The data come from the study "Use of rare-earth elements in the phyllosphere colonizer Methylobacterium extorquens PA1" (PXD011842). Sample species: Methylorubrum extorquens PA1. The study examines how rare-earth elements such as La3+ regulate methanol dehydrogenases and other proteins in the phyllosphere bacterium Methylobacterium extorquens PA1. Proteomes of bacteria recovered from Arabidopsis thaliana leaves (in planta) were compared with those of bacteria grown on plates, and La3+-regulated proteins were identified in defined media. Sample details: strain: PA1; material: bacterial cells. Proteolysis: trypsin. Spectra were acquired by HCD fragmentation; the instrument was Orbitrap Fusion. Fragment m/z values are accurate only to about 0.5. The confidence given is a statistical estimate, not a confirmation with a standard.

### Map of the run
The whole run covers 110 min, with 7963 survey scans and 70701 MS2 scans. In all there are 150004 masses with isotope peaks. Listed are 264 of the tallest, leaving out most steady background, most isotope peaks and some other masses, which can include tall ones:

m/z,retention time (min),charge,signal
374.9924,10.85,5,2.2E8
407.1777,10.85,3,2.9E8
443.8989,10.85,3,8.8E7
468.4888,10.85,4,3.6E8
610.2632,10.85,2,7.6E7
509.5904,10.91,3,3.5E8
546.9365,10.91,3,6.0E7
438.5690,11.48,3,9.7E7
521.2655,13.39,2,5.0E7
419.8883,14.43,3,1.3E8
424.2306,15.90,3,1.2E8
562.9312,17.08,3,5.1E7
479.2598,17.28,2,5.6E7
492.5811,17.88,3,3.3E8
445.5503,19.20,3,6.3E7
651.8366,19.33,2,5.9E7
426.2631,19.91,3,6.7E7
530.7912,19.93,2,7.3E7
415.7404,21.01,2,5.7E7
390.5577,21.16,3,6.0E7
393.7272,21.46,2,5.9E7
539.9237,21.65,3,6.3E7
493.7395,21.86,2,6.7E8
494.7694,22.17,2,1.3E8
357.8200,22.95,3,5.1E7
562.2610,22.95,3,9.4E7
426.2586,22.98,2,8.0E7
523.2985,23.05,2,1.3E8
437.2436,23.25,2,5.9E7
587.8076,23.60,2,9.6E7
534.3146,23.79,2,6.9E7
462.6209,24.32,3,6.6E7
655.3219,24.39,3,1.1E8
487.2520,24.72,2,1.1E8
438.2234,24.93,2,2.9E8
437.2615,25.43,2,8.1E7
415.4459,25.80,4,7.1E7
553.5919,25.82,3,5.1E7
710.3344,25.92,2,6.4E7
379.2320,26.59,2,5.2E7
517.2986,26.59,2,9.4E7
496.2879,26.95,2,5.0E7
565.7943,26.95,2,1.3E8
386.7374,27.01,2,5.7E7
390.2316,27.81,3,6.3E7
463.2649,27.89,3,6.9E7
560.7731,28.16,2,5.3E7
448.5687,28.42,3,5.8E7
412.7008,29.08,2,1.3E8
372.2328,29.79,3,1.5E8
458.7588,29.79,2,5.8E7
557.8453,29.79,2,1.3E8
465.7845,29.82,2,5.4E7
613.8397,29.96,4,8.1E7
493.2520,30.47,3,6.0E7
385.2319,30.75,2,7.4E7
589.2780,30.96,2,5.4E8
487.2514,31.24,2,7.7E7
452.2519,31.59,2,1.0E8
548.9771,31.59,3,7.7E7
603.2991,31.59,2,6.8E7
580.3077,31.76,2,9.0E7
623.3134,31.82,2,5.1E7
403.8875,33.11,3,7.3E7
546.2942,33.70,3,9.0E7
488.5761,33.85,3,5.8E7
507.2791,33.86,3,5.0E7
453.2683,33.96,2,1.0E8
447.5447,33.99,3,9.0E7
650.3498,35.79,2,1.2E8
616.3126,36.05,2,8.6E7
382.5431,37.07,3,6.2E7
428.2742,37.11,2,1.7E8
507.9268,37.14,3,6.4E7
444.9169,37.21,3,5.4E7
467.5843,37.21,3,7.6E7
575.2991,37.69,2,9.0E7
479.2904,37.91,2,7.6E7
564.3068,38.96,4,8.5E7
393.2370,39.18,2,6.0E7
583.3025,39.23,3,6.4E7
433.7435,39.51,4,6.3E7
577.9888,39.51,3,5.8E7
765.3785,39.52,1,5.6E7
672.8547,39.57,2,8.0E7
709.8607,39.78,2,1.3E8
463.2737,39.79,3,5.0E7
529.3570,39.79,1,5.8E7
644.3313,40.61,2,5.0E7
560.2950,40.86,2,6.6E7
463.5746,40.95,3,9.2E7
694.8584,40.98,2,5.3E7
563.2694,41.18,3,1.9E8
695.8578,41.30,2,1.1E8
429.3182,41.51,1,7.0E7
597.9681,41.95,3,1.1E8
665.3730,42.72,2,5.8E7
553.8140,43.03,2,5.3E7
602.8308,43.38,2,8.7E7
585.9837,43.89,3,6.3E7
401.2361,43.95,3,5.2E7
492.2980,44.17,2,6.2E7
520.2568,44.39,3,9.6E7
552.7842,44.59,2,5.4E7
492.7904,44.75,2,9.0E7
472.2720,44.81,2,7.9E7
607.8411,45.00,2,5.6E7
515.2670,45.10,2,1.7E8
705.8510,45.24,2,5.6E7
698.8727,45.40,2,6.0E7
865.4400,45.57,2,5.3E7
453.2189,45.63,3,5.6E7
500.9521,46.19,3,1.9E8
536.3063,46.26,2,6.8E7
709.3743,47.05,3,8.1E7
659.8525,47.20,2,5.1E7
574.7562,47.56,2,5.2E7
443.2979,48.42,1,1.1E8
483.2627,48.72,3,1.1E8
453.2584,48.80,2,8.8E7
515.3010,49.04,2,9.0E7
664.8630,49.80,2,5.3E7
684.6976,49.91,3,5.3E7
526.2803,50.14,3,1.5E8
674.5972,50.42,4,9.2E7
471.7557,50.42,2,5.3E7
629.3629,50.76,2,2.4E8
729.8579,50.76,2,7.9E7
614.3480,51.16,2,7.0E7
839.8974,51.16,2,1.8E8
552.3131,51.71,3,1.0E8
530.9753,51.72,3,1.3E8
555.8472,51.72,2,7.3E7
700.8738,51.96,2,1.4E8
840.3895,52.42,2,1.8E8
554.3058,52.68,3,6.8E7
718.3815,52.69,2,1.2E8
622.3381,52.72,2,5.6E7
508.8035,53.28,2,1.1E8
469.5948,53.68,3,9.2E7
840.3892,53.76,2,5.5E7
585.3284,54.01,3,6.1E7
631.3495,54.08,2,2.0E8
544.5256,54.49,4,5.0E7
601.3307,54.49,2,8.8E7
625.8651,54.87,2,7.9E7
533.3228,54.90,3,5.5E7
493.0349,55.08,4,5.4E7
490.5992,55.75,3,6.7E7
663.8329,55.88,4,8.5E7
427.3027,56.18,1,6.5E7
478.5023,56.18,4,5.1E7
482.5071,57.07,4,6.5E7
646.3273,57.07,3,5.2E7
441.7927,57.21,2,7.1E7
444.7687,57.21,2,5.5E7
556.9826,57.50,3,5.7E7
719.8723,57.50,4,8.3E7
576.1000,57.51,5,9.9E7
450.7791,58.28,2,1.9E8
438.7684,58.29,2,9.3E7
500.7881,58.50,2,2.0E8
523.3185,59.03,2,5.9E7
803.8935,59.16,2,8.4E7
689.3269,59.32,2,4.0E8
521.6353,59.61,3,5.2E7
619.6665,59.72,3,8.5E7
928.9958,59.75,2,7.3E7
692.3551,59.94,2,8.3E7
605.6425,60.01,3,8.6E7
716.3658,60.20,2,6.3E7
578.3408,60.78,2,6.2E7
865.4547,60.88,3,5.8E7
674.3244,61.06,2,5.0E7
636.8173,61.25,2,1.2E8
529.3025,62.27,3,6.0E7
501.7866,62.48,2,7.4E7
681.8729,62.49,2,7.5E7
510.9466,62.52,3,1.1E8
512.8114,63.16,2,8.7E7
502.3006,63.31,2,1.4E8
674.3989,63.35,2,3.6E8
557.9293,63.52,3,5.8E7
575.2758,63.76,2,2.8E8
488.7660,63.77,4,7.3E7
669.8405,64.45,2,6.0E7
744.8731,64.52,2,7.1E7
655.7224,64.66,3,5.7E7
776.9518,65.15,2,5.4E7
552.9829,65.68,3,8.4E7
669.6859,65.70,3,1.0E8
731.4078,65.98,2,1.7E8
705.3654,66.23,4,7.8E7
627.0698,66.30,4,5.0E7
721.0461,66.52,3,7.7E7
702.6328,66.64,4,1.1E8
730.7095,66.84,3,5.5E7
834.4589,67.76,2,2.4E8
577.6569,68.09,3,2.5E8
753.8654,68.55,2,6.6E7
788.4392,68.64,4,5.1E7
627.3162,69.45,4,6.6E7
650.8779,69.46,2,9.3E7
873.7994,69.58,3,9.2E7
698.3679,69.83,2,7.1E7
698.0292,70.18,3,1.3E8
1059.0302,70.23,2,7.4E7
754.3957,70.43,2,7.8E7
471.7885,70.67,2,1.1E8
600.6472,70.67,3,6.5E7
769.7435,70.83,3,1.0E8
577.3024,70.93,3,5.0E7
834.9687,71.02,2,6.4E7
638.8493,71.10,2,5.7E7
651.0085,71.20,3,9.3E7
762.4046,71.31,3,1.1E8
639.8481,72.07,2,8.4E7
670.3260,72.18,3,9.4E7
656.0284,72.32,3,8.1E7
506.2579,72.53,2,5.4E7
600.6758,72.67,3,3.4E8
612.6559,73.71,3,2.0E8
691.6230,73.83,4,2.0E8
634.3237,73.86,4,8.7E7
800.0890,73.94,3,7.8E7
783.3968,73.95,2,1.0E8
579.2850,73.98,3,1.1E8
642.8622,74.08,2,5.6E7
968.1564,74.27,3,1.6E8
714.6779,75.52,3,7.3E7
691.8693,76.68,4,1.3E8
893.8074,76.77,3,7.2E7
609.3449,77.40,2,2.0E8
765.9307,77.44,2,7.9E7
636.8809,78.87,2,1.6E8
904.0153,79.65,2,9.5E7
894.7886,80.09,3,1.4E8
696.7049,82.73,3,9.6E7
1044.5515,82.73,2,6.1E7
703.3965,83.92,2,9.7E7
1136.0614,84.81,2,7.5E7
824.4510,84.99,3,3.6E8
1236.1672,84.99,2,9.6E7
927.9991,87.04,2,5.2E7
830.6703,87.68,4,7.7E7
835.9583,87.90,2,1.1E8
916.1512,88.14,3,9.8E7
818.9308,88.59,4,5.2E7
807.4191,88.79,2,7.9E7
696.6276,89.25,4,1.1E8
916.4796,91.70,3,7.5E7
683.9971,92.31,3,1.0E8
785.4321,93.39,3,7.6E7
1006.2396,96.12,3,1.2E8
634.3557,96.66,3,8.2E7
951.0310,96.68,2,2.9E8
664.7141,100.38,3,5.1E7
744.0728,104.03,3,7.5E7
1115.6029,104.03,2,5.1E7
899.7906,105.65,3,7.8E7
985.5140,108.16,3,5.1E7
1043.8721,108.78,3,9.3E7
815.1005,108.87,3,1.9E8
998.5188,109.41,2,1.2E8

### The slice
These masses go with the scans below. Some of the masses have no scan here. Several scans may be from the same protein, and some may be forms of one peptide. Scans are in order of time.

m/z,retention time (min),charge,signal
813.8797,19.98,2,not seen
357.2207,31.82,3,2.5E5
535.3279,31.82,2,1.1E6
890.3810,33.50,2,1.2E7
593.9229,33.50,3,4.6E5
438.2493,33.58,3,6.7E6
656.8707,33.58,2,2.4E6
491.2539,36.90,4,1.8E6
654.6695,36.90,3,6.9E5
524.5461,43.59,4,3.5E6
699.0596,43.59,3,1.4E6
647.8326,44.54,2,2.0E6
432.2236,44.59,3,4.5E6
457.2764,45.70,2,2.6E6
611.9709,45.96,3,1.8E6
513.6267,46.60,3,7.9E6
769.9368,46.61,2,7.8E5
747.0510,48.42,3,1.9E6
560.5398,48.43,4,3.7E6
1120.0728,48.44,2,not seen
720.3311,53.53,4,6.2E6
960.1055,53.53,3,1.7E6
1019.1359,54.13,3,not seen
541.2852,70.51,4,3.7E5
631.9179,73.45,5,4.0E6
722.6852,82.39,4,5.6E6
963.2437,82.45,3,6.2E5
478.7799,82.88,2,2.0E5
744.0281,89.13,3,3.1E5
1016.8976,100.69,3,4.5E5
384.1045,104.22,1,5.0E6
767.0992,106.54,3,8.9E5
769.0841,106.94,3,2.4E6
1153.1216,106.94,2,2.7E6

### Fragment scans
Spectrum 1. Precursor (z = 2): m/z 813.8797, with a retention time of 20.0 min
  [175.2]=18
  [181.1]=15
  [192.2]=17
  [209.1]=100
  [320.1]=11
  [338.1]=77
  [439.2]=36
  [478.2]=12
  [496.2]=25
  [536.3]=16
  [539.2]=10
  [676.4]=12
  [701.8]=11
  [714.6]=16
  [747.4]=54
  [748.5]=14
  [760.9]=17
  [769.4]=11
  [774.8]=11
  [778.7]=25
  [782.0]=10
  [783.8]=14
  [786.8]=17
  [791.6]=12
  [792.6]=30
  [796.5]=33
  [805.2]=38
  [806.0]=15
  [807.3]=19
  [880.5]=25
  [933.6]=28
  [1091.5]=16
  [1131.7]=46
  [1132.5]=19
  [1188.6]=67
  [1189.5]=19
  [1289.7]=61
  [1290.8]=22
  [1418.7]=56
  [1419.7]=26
Fragment ions:
175.2 → y1+ +R
536.3 → y4+ +PTY
747.4 → y6+ +PN
933.6 → y8+ +GE
1131.7 → y10+ +PT
1188.6 → y11+ +G
1289.7 → y12+ +T
1418.7 → y13+ +E
778.7 → y14++ +H
209.1 → b2+ +AH
496.2 → b5+ +ETG
880.5 → b9+
1091.5 → b11+ +PN
769.4 → y14-H2O++
478.2 → b5-H2O+
676.4 → b7-H2O+
181.1 → a2+
320.1 → b3-H2O+ or y2-H2O+
338.1 → y2+ or b3+
439.2 → b4+ or y3+
805.2 → p-H2O++
748.5 → y6+ isotope
1132.5 → y10+ isotope
1189.5 → y11+ isotope
1290.8 → y12+ isotope
1419.7 → y13+ isotope
Leading candidate: AHETGPTGEPNPTYR (prob. 99%)
Protein: Molybdopterin-synthase adenylyltransferase (BK022_23355, A0A1S1NVW4, Methylorubrum extorquens)

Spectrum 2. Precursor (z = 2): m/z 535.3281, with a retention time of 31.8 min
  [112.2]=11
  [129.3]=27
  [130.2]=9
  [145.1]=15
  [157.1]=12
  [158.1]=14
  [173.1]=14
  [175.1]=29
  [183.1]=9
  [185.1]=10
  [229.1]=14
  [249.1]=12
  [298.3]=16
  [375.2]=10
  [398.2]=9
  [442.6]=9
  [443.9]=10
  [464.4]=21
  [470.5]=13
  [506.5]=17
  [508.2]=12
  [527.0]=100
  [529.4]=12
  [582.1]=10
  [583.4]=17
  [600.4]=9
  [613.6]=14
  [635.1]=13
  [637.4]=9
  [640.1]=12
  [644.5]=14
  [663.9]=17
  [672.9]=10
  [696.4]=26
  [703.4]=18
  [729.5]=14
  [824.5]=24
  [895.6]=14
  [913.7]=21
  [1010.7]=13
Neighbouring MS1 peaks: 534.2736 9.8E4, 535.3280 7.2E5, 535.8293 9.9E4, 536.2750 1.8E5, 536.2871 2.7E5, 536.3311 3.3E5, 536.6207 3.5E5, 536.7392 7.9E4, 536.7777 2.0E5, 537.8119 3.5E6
Fragment ions:
175.1 → y1+ +R
600.4 → y5+
729.5 → y6+ +E
913.7 → y8+ +AL
583.4 → b5+
696.4 → b6+ +I
824.5 → b7+ +Q
895.6 → b8+ +A
157.1 → y1-H2O+
229.1 → y2-NH3+
129.3 → a1+
Leading candidate: RALELIQAR (prob. 99%)
Protein: NAD-dependent malic enzyme (dme, A0A1S1P810, Methylorubrum extorquens)

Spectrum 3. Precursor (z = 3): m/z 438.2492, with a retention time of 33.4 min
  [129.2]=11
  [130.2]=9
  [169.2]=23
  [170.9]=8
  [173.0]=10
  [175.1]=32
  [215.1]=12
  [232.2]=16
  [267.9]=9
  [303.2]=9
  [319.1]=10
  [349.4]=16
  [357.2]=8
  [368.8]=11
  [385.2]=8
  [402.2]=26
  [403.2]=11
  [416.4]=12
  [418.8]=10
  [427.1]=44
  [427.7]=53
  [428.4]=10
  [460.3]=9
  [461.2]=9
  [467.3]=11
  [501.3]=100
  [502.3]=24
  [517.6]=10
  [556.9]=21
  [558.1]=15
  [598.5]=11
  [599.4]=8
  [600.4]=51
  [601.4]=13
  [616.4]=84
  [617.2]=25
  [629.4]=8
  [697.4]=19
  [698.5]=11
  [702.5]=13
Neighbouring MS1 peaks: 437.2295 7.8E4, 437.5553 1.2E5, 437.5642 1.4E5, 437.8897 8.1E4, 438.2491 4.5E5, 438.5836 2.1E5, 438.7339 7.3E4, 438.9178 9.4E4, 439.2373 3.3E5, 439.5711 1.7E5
Fragment ions:
175.1 → y1+ +R
402.2 → y3+ +NL
600.4 → y5+ +VV
697.4 → y6+ +P
349.4 → y6++
616.4 → b6+
357.2 → b3+ or b7++
501.3 → y4+ or b5+
601.4 → y5+ isotope
617.2 → b6+ isotope
698.5 → y6+ isotope
Leading candidate: RLSSGDPVVNLR (prob. 99%)
Protein: Single-stranded DNA-binding protein (Mchl_2518, B7L0Y9, Methylorubrum extorquens)

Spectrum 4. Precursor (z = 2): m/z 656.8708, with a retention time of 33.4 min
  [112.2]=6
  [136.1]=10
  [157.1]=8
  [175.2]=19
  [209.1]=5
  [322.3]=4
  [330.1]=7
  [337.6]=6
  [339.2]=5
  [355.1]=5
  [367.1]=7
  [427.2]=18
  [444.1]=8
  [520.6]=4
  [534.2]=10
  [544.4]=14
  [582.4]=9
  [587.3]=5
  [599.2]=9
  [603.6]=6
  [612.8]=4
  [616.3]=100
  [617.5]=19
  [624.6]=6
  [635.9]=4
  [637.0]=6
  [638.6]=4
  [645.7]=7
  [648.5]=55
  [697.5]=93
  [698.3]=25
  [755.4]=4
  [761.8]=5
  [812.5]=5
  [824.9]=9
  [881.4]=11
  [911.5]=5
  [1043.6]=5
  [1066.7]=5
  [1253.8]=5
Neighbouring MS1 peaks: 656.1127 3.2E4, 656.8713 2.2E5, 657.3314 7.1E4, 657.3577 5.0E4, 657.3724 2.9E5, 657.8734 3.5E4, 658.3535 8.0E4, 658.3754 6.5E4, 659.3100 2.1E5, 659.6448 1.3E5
Same neutral mass as scan 3, in a different charge state and at about the same time. Recurring here: scan 3's b6+, y1+ and y6+.
Fragment ions:
175.2 → y1+ +R
697.5 → y6+
1043.6 → y10+
616.3 → b6+
911.5 → b9+ +PVV
157.1 → y1-H2O+
582.4 → y5-H2O+
339.2 → b3-H2O+
427.2 → b4-NH3+
617.5 → b6+ isotope
698.3 → y6+ isotope
Leading candidate: RLSSGDPVVNLR (prob. 99%)
Protein: Single-stranded DNA-binding protein (Mchl_2518, B7L0Y9, Methylorubrum extorquens)

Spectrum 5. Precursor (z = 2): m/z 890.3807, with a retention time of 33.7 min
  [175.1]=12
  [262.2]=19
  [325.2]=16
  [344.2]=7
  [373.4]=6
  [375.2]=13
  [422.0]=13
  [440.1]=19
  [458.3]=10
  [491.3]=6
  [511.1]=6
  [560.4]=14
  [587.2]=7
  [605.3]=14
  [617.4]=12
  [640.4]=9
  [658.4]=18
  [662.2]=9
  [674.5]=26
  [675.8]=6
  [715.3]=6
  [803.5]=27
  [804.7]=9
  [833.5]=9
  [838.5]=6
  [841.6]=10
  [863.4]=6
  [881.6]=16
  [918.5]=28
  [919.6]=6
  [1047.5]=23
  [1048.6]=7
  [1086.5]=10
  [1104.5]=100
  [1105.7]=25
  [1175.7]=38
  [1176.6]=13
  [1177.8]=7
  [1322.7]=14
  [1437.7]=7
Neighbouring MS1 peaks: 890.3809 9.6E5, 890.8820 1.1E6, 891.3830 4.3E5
Fragment ions:
175.1 → y1+ +R
262.2 → y2+ +S
375.2 → y3+ +I
560.4 → y5+ +GQ
617.4 → y6+ +G
674.5 → y7+ +G
803.5 → y8+ +E
918.5 → y9+ +D
1047.5 → y10+ +E
1104.5 → y11+ +G
1175.7 → y12+ +A
1322.7 → y13+ +F
662.2 → y13++
1437.7 → y14+ +D
833.5 → y18++
458.3 → b7+
605.3 → b8+ +F
1086.5 → y11-H2O+
325.2 → b6-H2O+
440.1 → b7-H2O+
587.2 → b8-H2O+
658.4 → b9-H2O+
715.3 → b10-H2O+
881.6 → p-H2O++
804.7 → y8+ isotope
919.6 → y9+ isotope
1048.6 → y10+ isotope
1176.6 → y12+ isotope
Leading candidate: GGGGGGDFAGEDEGGGQISR (prob. 99%)
Protein: Single-stranded DNA-binding protein (Mchl_2518, B7L0Y9, Methylorubrum extorquens)

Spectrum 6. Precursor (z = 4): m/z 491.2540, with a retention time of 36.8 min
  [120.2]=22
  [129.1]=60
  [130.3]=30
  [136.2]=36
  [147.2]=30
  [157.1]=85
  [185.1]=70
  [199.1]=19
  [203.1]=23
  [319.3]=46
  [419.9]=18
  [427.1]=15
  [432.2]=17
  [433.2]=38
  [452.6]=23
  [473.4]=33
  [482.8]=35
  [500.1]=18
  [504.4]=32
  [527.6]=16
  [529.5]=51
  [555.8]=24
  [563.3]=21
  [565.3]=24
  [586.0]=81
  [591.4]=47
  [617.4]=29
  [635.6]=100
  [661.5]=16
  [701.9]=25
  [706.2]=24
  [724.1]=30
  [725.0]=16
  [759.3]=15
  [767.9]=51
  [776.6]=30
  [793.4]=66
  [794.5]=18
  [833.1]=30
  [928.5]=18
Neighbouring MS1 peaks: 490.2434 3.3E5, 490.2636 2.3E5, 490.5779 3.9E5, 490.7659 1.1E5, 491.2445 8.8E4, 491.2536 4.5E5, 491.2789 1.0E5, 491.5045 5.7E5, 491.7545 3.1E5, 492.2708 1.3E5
Fragment ions:
147.2 → y1+ +K
433.2 → y4+ +SAK
504.4 → y5+ +A
591.4 → y6+ +S
793.4 → y8+ +SD
563.3 → y11++ +FGQ
776.6 → y15++
833.1 → y16++ +L
555.8 → y16+++
185.1 → b2+ +IA
129.1 → y1-H2O+
157.1 → a2+
617.4 → b6-H2O+ or y18+++
120.2 → immonium F
794.5 → y8+ isotope
Leading candidate: IALLSHSDFGQSDSASAKK (prob. 99%)
Protein: NAD-dependent malic enzyme (dme, A0A1S1P810, Methylorubrum extorquens)

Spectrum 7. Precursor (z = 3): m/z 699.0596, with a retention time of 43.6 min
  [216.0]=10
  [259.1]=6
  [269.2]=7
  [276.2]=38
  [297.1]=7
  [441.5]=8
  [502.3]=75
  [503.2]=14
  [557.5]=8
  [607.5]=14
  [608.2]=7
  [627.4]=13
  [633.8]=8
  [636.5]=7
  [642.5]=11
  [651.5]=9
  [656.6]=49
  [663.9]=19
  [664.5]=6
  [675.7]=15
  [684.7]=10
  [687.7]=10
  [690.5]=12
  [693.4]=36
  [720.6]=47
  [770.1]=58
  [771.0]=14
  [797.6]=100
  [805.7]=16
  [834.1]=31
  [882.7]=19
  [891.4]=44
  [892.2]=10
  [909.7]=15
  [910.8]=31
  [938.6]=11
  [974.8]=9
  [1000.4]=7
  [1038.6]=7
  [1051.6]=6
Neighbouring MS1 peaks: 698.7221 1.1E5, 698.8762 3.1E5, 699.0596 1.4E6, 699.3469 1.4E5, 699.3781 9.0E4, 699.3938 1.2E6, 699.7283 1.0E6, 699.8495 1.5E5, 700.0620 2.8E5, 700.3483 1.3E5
Fragment ions:
276.2 → y2+ +TR
502.3 → y4+ +PE
663.9 → y12++
720.6 → y13++ +I
770.1 → y14++ +V
834.1 → y15++ +K
891.4 → y16++ +N
675.7 → y19+++ +GSV
216.0 → b3+ +AGS
557.5 → b6+ +VNK
882.7 → b9+ +VIL
1038.6 → b11+ +VG
633.8 → b13++ +NL
797.6 → b16++ +GRD
910.8 → b18++ +PE
297.1 → b4-H2O+
607.5 → y11++ or b18+++
656.6 → b7+ or y18+++
693.4 → p-H2O+++
503.2 → y4+ isotope
Leading candidate: AGSVNKVILVGNLGRDPETR (prob. 99%)
Protein: Single-stranded DNA-binding protein (Mchl_2518, B7L0Y9, Methylorubrum extorquens)

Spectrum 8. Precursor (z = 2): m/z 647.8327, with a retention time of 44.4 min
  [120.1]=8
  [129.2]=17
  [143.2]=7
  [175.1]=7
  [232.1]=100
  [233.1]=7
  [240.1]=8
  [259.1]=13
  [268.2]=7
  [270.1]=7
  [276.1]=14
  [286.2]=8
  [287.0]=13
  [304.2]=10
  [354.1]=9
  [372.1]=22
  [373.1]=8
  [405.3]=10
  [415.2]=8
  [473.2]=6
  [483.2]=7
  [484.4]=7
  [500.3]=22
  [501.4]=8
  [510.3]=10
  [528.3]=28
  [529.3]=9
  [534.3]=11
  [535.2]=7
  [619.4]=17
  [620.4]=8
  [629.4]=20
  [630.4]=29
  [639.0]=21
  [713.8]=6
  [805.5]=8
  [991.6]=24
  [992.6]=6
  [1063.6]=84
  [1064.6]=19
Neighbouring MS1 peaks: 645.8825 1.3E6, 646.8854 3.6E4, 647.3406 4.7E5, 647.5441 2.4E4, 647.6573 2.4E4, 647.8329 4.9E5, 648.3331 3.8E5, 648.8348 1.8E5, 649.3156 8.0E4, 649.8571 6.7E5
Fragment ions:
175.1 → y1+ +R
232.1 → y2+ +G
805.5 → y7+
991.6 → y9+ +GE
304.2 → b2+ +FR
1063.6 → b9+
286.2 → b2-H2O+
473.2 → b4-NH3+
276.1 → a2+
287.0 → b2-NH3+ or y5++
639.0 → p-H2O++
992.6 → y9+ isotope
1064.6 → b9+ isotope
Leading candidate: FRGEMTILDGR (prob. 99%)
Protein: Single-stranded DNA-binding protein (Mchl_2518, B7L0Y9, Methylorubrum extorquens)

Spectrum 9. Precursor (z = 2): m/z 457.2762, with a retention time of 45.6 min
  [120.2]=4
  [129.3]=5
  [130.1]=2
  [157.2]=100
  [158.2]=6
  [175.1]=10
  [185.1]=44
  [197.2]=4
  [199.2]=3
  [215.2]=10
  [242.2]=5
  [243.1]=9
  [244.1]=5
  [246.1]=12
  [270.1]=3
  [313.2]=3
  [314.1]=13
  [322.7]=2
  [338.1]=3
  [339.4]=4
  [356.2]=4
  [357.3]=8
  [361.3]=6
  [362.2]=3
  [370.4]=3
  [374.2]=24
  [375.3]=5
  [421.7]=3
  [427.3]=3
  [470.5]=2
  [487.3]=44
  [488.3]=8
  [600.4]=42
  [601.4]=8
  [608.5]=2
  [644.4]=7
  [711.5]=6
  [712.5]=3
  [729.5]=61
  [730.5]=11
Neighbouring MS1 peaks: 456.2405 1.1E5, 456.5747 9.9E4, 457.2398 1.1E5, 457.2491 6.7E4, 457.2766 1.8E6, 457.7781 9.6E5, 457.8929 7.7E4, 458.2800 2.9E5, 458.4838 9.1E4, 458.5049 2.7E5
Compared with scan 2, the neutral mass is about 156.10 Da lighter. Recurring here: that scan's y1+, y5+ and y6+. Shifted by that mass: scan 2's b5+ to 427.3 (b4+ here).
Fragment ions:
175.1 → y1+ +R
246.1 → y2+ +A
374.2 → y3+ +Q
487.3 → y4+ +I
600.4 → y5+ +L
729.5 → y6+ +E
421.7 → y7++ +L
185.1 → b2+ +AL
314.1 → b3+ +E
427.3 → b4+ +L
357.3 → y3-NH3+
157.2 → a2+
375.3 → y3+ isotope
488.3 → y4+ isotope
601.4 → y5+ isotope
730.5 → y6+ isotope
Leading candidate: ALELIQAR (prob. 99%)
Protein: NAD-dependent malic enzyme (dme, A0A1S1P810, Methylorubrum extorquens)

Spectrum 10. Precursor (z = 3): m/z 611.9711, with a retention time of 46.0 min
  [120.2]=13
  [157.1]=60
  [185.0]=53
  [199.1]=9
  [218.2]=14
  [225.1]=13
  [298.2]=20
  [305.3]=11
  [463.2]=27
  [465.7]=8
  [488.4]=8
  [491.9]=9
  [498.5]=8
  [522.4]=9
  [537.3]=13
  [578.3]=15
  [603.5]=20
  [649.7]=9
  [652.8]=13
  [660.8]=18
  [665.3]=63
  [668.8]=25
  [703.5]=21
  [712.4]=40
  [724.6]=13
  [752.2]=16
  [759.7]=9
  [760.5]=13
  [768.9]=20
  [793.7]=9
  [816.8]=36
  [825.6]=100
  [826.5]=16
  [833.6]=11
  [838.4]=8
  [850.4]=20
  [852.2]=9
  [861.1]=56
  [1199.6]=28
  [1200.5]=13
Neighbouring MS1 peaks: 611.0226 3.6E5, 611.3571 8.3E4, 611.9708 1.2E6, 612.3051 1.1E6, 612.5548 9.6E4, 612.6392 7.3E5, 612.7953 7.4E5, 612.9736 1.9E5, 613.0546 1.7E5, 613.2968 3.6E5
Relative to scan 6, this peptide measures about 128.10 Da lighter. Recurring here: that scan's b2+. Shifted by that mass, divided by the ion's charge: that scan's y4+ to 305.3 (y3+ here), y6+ to 463.2 (y5+ here), y8+ to 665.3 (y7+ here), y15++ to 712.4 (y14++ here), y16++ to 768.9 (y15++ here).
Fragment ions:
218.2 → y2+ +AK
305.3 → y3+ +S
463.2 → y5+ +SA
578.3 → y6+ +D
665.3 → y7+ +S
850.4 → y9+ +GQ
1199.6 → y12+ +SDF
668.8 → y13++ +H
712.4 → y14++ +S
768.9 → y15++ +L
825.6 → y16++ +L
861.1 → y17++ +A
185.0 → b2+ +IA
298.2 → b3+ +L
498.5 → b5+ +LS
703.5 → y14-H2O++
157.1 → a2+
120.2 → immonium F
1200.5 → y12+ isotope
Leading candidate: IALLSHSDFGQSDSASAK (prob. 99%)
Protein: NAD-dependent malic enzyme (dme, A0A1S1P810, Methylorubrum extorquens)

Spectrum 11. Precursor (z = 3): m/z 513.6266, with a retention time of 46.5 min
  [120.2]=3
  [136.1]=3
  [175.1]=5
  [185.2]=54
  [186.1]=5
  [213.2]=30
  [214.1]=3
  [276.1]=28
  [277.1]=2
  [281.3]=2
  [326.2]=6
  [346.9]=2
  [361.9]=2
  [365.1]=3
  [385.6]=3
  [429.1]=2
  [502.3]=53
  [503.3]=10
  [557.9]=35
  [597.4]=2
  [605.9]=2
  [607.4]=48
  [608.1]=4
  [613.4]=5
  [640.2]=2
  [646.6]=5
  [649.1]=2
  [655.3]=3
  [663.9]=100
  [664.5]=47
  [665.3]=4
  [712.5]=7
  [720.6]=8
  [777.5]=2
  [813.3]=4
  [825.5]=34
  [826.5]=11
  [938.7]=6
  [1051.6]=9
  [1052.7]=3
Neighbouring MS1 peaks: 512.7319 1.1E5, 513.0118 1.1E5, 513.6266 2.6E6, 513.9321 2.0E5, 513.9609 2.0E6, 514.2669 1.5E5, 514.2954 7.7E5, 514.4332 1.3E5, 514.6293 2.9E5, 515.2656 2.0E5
Against scan 7, the neutral mass is about 556.30 Da lighter. Recurring here: that scan's y2+, y4+, y12++ and y13++. Shifted by that mass: that scan's b9+ to 326.2 (b3+ here).
Fragment ions:
175.1 → y1+ +R
276.1 → y2+ +T
502.3 → y4+ +PE
557.9 → y10++
607.4 → y11++ +V
663.9 → y12++ +L
720.6 → y13++ +I
213.2 → b2+ +VI
326.2 → b3+ +L
813.3 → y7-NH3+
185.2 → a2+
503.3 → y4+ isotope
Leading candidate: VILVGNLGRDPETR (prob. 99%)
Protein: Single-stranded DNA-binding protein (Mchl_2518, B7L0Y9, Methylorubrum extorquens)

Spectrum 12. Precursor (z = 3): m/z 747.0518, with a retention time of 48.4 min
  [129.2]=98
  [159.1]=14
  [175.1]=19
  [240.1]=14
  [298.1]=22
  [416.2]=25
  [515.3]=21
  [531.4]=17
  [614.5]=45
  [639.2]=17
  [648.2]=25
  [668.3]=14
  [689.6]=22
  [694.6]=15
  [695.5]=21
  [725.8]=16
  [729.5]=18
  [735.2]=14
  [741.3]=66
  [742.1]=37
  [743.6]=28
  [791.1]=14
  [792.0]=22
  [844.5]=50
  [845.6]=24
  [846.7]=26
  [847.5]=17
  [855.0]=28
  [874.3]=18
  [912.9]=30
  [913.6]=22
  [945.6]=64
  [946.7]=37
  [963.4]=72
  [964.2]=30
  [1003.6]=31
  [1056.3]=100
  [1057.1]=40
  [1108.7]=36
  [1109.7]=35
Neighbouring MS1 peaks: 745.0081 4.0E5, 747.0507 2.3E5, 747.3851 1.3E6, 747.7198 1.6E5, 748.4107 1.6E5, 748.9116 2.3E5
Fragment ions:
175.1 → y1+ +R
515.3 → y4+ +VLQ
614.5 → y5+ +V
743.6 → y6+ +E
844.5 → y7+ +T
945.6 → y8+ +T
1108.7 → y9+ +Y
791.1 → y14++
855.0 → y15++ +Q
963.4 → y17++ +TD
1056.3 → y18++ +W
531.4 → b4+
874.3 → b8+
1003.6 → b9+ +E
648.2 → b11++ +KY
298.1 → b2-NH3+
729.5 → b6-NH3+
639.2 → b11-H2O++
416.2 → b3+ or y3+
912.9 → y16++ or b16++
741.3 → p-H2O+++
159.1 → immonium W
845.6 → y7+ isotope
946.7 → y8+ isotope
Leading candidate: KWTDQSGAEKYTTEVVLQR (prob. 99%)
Protein: Single-stranded DNA-binding protein (Mchl_2518, B7L0Y9, Methylorubrum extorquens)

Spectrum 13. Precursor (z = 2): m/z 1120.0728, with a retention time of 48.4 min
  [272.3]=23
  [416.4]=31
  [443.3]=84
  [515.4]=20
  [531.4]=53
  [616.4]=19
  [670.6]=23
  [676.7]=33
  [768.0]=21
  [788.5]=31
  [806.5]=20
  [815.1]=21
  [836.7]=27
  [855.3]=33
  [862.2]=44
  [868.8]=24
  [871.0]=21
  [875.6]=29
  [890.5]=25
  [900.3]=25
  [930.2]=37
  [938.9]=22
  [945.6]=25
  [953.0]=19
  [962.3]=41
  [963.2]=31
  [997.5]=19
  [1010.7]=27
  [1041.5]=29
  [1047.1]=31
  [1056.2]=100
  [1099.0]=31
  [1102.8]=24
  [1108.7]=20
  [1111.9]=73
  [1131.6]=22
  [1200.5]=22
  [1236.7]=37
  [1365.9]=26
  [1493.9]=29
The same neutral mass as scan 12, in a different charge state and at about the same time. Shared peaks include that scan's b4+, y4+, y8+, y9+, y15++ and y18++.
Fragment ions:
515.4 → y4+
945.6 → y8+
1108.7 → y9+ +Y
1236.7 → y10+ +K
1365.9 → y11+ +E
1493.9 → y13+ +GA
855.3 → y15++ +QS
1056.2 → y18++ +WTD
531.4 → b4+
1131.6 → b10+
416.4 → y3+ or b3+
Leading candidate: KWTDQSGAEKYTTEVVLQR (prob. 99%)
Protein: Single-stranded DNA-binding protein (Mchl_2518, B7L0Y9, Methylorubrum extorquens)

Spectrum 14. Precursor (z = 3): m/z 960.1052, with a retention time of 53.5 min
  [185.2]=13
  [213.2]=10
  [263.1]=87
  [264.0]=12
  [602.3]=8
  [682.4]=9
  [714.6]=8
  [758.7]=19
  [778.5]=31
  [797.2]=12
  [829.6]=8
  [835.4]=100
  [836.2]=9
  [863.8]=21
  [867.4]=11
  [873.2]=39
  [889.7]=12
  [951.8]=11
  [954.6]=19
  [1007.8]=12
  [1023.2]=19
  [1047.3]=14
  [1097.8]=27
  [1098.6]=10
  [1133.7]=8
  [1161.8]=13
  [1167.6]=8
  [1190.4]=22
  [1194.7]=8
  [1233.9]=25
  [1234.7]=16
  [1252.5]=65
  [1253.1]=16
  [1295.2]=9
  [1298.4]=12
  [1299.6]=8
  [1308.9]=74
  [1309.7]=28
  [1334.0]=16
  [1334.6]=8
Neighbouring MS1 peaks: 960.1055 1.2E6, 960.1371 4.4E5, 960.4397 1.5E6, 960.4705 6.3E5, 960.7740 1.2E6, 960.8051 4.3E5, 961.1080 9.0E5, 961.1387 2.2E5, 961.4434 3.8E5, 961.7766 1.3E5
Fragment ions:
263.1 → y2+ +PF
602.3 → b9+
714.6 → b18++
778.5 → b19++ +K
1023.2 → b23++
682.4 → b23+++
758.7 → b25+++ +LD
1194.7 → b26++ +D
1252.5 → b27++ +D
835.4 → b27+++
1308.9 → b28++ +I
873.2 → b28+++
1167.6 → b14-H2O+
Leading candidate: SGGGGGGGDRRPSSGGGAKPNYDLDDDIPF (prob. 90%)
Protein: Single-stranded DNA-binding protein (Mchl_2518, B7L0Y9, Methylorubrum extorquens)

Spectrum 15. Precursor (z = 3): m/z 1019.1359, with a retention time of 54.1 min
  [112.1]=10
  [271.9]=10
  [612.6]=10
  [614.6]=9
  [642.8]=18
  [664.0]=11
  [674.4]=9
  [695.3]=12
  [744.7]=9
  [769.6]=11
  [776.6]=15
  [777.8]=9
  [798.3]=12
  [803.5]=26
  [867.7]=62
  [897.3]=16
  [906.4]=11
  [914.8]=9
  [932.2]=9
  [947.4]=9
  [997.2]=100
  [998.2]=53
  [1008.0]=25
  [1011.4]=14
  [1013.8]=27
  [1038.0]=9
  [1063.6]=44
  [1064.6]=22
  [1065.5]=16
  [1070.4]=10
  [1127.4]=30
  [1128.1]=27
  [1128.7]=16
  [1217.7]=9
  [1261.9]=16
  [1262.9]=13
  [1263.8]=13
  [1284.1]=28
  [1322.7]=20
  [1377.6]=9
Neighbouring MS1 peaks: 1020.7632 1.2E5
Relative to scan 5, this peptide measures about 1275.64 Da heavier. Recurring here: that scan's y7+, y8+ and y13+.
Fragment ions:
674.4 → y7+
803.5 → y8+ +E
1322.7 → y13+
776.6 → y16++ +GGD
997.2 → y22++
1063.6 → b9+
867.7 → b18++
1127.4 → b23++
932.2 → b19-H2O++ or b29+++
1064.6 → b9+ isotope
Leading candidate: FRGEMTILDGRGGGGGGDFAGEDEGGGQISR (prob. 60%); alternatively anything else (prob. 40%)
Protein: Single-stranded DNA-binding protein (Mchl_2518, B7L0Y9, Methylorubrum extorquens), if the peptide is right

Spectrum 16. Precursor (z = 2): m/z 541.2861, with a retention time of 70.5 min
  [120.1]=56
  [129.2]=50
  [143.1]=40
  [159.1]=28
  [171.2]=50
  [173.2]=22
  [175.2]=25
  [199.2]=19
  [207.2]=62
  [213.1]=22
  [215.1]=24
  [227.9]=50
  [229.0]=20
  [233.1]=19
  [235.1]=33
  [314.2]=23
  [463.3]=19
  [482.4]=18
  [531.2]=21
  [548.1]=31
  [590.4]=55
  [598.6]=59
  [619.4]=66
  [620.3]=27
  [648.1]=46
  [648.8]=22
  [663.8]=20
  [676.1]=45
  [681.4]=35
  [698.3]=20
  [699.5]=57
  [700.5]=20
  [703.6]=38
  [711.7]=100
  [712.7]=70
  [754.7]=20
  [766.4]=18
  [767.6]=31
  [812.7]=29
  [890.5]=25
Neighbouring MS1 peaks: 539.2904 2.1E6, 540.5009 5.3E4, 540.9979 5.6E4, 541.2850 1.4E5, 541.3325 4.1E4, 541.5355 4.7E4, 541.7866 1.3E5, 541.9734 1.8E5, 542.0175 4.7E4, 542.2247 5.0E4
Fragment ions: -
Leading candidate: unidentified

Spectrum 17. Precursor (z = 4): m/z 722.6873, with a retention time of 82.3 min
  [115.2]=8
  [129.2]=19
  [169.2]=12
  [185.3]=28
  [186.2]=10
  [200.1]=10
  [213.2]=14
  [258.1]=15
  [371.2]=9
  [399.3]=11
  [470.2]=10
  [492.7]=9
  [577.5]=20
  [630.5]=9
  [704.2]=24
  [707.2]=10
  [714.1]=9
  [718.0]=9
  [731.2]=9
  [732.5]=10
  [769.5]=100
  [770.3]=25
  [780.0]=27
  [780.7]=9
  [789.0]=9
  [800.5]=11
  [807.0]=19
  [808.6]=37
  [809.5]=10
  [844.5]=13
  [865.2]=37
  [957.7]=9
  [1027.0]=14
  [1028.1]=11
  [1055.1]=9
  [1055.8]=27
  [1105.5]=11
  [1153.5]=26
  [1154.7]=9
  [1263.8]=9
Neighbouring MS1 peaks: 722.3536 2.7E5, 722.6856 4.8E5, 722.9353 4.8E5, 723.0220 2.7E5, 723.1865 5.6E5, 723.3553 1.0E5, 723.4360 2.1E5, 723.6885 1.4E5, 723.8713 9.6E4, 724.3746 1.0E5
Fragment ions:
630.5 → y6+
844.5 → y8+ +LT
957.7 → y9+ +I
780.0 → y15++
808.6 → y16++ +G
865.2 → y17++ +I
1027.0 → y20++ +PLL
1055.1 → y21++ +G
704.2 → y21+++
1153.5 → y23++ +PV
769.5 → y23+++
807.0 → y24+++ +L
213.2 → b2+ +VL
399.3 → b4+ +AD
470.2 → b5+ +A
714.1 → b15++
185.3 → a2+
371.2 → a4+
Leading candidate: VLADALPVGPLLIGPAKPAHILTPSVTAR (prob. 90%)
Protein: NAD-dependent malic enzyme (dme, A0A1S1P810, Methylorubrum extorquens)

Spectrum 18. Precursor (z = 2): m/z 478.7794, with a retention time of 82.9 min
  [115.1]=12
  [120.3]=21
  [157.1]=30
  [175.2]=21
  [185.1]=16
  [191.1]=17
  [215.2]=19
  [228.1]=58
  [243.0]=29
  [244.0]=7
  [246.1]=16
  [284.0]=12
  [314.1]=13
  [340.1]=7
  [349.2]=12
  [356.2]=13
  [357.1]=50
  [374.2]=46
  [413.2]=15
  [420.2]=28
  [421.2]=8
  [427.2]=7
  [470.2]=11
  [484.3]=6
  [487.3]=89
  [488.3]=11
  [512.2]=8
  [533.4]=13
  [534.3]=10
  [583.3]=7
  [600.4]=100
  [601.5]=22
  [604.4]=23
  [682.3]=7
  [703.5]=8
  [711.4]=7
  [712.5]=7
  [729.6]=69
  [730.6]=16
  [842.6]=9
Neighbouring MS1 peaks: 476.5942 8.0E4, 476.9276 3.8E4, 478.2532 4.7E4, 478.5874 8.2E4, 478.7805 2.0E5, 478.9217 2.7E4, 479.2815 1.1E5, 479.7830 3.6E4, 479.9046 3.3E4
Relative to scan 9, the neutral mass is about 43.01 Da heavier. Shared peaks include that scan's y1+, y2+, y3+, y4+, y5+ and y6+. Moved by the same mass: that scan's b2+ to 228.1, b3+ to 357.1.
Fragment ions:
175.2 → y1+ +R
246.1 → y2+ +A
374.2 → y3+ +Q
487.3 → y4+ +I
600.4 → y5+ +L
729.6 → y6+ +E
842.6 → y7+ +L
115.1 → b1+ +[Carbamyl]-A
228.1 → b2+ +L
357.1 → b3+ +E
711.4 → b6+ +LIQ
157.1 → y1-H2O+
356.2 → y3-H2O+
712.5 → y6-NH3+
340.1 → b3-NH3+
488.3 → y4+ isotope
601.5 → y5+ isotope
730.6 → y6+ isotope
Leading candidate: [Carbamyl]-ALELIQAR (prob. 85%); alternatively anything else (prob. 15%)
Protein: NAD-dependent malic enzyme (dme, A0A1S1P810, Methylorubrum extorquens)

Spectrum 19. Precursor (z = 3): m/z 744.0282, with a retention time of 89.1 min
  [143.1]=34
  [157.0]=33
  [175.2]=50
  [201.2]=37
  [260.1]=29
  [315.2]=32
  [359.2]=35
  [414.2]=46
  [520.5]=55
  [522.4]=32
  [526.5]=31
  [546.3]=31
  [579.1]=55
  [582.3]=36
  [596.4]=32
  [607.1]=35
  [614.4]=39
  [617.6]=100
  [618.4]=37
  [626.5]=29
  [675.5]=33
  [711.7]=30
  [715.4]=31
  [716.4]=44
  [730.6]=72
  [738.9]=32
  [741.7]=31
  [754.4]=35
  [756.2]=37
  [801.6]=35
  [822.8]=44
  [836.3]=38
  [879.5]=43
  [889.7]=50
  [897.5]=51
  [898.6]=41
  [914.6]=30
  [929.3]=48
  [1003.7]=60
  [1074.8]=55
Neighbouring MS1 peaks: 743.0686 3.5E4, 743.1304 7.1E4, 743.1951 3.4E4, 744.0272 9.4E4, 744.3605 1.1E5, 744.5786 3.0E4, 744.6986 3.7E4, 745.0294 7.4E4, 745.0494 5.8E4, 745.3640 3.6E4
Fragment ions:
175.2 → y1+ +R
617.6 → y5+
730.6 → y6+ +L
801.6 → y7+ +A
1003.7 → y9+ +DS
1074.8 → y10+ +A
596.4 → b6+
897.5 → b9+ +DGE
579.1 → b11++ +MQ
614.4 → b12++ +A
715.4 → b14++ +DS
618.4 → y5+ isotope
Leading candidate: APDLQADGEMQADSALSELIR (prob. 99%)
Protein: NAD-dependent malic enzyme (dme, A0A1S1P810, Methylorubrum extorquens)

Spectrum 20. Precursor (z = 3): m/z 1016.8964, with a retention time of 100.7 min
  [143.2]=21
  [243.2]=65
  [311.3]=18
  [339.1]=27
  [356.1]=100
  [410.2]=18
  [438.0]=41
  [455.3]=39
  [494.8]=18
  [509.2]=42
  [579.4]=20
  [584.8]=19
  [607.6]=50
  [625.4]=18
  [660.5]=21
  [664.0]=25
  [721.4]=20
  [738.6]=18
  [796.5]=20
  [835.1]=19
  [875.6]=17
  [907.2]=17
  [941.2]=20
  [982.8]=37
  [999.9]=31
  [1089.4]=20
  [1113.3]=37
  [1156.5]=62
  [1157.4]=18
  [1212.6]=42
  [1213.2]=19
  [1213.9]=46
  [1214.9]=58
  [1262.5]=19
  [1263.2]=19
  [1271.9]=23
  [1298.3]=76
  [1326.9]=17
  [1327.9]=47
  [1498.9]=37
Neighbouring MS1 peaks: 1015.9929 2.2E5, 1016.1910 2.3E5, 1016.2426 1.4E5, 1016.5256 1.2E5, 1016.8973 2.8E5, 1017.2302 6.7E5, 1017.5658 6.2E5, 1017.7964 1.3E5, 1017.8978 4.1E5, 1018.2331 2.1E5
Fragment ions:
660.5 → y6+
875.6 → y8+ +SK
1213.9 → y12+
607.6 → y12++
1326.9 → y13+ +I
664.0 → y13++
1498.9 → y15+ +GD
835.1 → y17++ +GL
941.2 → y19++ +VL
1212.6 → y25++
1262.5 → y26++ +V
243.2 → b2+ +QN
356.1 → b3+ +L
455.3 → b4+ +V
625.4 → b6+ +AV
738.6 → b7+ +L
339.1 → b3-NH3+
721.4 → b7-NH3+ or y14++
1156.5 → y11+ or y24++
Leading candidate: QNLVAVLSNGTAVLGLGDIGPLASKPVMEGK (prob. 98%)
Protein: NAD-dependent malic enzyme (dme, A0A1S1P810, Methylorubrum extorquens)

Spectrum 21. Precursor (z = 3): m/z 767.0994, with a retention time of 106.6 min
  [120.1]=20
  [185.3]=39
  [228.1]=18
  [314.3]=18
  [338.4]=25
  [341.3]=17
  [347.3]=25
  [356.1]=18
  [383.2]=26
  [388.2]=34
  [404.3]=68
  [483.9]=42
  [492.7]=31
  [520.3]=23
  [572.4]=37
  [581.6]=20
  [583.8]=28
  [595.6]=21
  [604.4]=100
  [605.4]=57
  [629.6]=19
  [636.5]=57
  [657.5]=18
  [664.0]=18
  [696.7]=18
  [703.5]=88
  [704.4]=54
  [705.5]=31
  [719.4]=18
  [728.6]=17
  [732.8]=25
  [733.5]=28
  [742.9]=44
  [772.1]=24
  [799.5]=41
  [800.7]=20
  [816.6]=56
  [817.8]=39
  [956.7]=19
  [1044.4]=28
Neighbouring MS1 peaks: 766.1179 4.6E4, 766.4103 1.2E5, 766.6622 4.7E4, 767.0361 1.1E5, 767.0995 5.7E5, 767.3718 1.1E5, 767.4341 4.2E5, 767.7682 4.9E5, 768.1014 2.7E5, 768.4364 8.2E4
Fragment ions:
347.3 → y3+ +ATR
404.3 → y4+ +G
604.4 → y6+ +SL
703.5 → y7+ +V
816.6 → y8+ +L
1044.4 → y22++
314.3 → b3+ +IVT
657.5 → b8+
728.6 → b9+ +A
799.5 → b10+ +A
492.7 → b12++ +LA
572.4 → b13++ +C[Carbamidomethyl]
742.9 → b16++ +LNL
383.2 → b4-H2O+
733.5 → b16-H2O++
185.3 → a2+
800.7 → b10+ isotope
Leading candidate: IVTSGAGAAALAC[Carbamidomethyl]LNLLVSLGATR (prob. 90%)
Protein: NAD-dependent malic enzyme (dme, A0A1S1P810, Methylorubrum extorquens)

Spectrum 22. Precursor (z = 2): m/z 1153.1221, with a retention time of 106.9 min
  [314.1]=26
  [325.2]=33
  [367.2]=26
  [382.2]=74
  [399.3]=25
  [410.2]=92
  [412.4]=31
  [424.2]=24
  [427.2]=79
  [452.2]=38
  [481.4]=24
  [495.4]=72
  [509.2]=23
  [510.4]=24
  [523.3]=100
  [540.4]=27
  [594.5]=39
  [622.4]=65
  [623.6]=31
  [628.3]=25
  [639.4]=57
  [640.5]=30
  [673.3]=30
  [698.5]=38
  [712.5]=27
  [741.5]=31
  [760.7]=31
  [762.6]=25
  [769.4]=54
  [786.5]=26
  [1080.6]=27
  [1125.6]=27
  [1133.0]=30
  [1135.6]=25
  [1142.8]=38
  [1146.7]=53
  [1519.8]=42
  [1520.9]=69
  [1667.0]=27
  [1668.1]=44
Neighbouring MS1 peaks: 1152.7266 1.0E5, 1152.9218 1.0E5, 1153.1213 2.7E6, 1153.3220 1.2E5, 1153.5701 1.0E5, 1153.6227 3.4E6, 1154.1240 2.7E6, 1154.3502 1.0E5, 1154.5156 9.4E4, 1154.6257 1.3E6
Fragment ions:
1080.6 → y10+
1519.8 → y14+
760.7 → y14++
1667.0 → y15+ +F
314.1 → b4+
427.2 → b5+ +I
540.4 → b6+ +L
639.4 → b7+ +V
786.5 → b8+ +F
410.2 → b5-NH3+
523.3 → b6-NH3+
769.4 → b8-NH3+
399.3 → a5+
622.4 → b7-NH3+ or y5-H2O+
Leading candidate: GAANILVFPNLDAANIAFQFAK (prob. 90%)
Protein: NAD-dependent malic enzyme (dme, A0A1S1P810, Methylorubrum extorquens)

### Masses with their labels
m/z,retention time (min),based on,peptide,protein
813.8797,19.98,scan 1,AHETGPTGEPNPTYR,Molybdopterin-synthase adenylyltransferase (A0A1S1NVW4)
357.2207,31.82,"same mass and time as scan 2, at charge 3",RALELIQAR,dme
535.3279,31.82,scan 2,RALELIQAR,dme
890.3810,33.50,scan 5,GGGGGGDFAGEDEGGGQISR,Single-stranded DNA-binding protein (B7L0Y9)
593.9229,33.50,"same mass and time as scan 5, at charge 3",GGGGGGDFAGEDEGGGQISR,Single-stranded DNA-binding protein (B7L0Y9)
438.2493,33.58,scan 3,RLSSGDPVVNLR,Single-stranded DNA-binding protein (B7L0Y9)
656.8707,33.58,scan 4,RLSSGDPVVNLR,Single-stranded DNA-binding protein (B7L0Y9)
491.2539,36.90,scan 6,IALLSHSDFGQSDSASAKK,dme
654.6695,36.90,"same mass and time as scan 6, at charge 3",IALLSHSDFGQSDSASAKK,dme
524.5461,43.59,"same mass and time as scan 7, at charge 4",AGSVNKVILVGNLGRDPETR,Single-stranded DNA-binding protein (B7L0Y9)
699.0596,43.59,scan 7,AGSVNKVILVGNLGRDPETR,Single-stranded DNA-binding protein (B7L0Y9)
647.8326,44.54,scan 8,FRGEMTILDGR,Single-stranded DNA-binding protein (B7L0Y9)
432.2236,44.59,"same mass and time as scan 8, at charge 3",FRGEMTILDGR,Single-stranded DNA-binding protein (B7L0Y9)
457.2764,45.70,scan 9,ALELIQAR,dme
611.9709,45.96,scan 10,IALLSHSDFGQSDSASAK,dme
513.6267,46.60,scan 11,VILVGNLGRDPETR,Single-stranded DNA-binding protein (B7L0Y9)
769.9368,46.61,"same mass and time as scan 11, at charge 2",VILVGNLGRDPETR,Single-stranded DNA-binding protein (B7L0Y9)
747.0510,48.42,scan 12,KWTDQSGAEKYTTEVVLQR,Single-stranded DNA-binding protein (B7L0Y9)
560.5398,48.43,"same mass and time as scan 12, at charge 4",KWTDQSGAEKYTTEVVLQR,Single-stranded DNA-binding protein (B7L0Y9)
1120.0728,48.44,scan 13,KWTDQSGAEKYTTEVVLQR,Single-stranded DNA-binding protein (B7L0Y9)
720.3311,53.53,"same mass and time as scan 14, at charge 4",SGGGGGGGDRRPSSGGGAKPNYDLDDDIPF,Single-stranded DNA-binding protein (B7L0Y9)
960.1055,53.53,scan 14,SGGGGGGGDRRPSSGGGAKPNYDLDDDIPF,Single-stranded DNA-binding protein (B7L0Y9)
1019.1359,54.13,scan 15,FRGEMTILDGRGGGGGGDFAGEDEGGGQISR (uncertain),"Single-stranded DNA-binding protein (B7L0Y9), if the peptide is right"
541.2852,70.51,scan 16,unknown,-
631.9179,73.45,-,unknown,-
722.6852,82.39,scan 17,VLADALPVGPLLIGPAKPAHILTPSVTAR,dme
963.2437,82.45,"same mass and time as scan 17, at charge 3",VLADALPVGPLLIGPAKPAHILTPSVTAR,dme
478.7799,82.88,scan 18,[Carbamyl]-ALELIQAR,dme
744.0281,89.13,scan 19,APDLQADGEMQADSALSELIR,dme
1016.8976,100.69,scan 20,QNLVAVLSNGTAVLGLGDIGPLASKPVMEGK,dme
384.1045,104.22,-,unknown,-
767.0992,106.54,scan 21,IVTSGAGAAALAC[Carbamidomethyl]LNLLVSLGATR,dme
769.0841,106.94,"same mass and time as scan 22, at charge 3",GAANILVFPNLDAANIAFQFAK,dme
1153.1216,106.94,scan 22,GAANILVFPNLDAANIAFQFAK,dme

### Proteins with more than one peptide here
- Scans 2, 6, 9, 10, 17, 18, 19, 20, 21 and 22: 9 peptides of NAD-dependent malic enzyme (dme, A0A1S1P810, Methylorubrum extorquens). These scans cover residues 68-98, 194-217, 632-650, 653-682 and 693-743 of its 777 residues.
- Scans 3, 4, 5, 7, 8, 11, 12, 13 and 14: 7 peptides of Single-stranded DNA-binding protein (Mchl_2518, B7L0Y9, Methylorubrum extorquens). These scans cover residues 2-33, 88-137 and 160-189 of its 189 residues. Scan 15 may belong here too.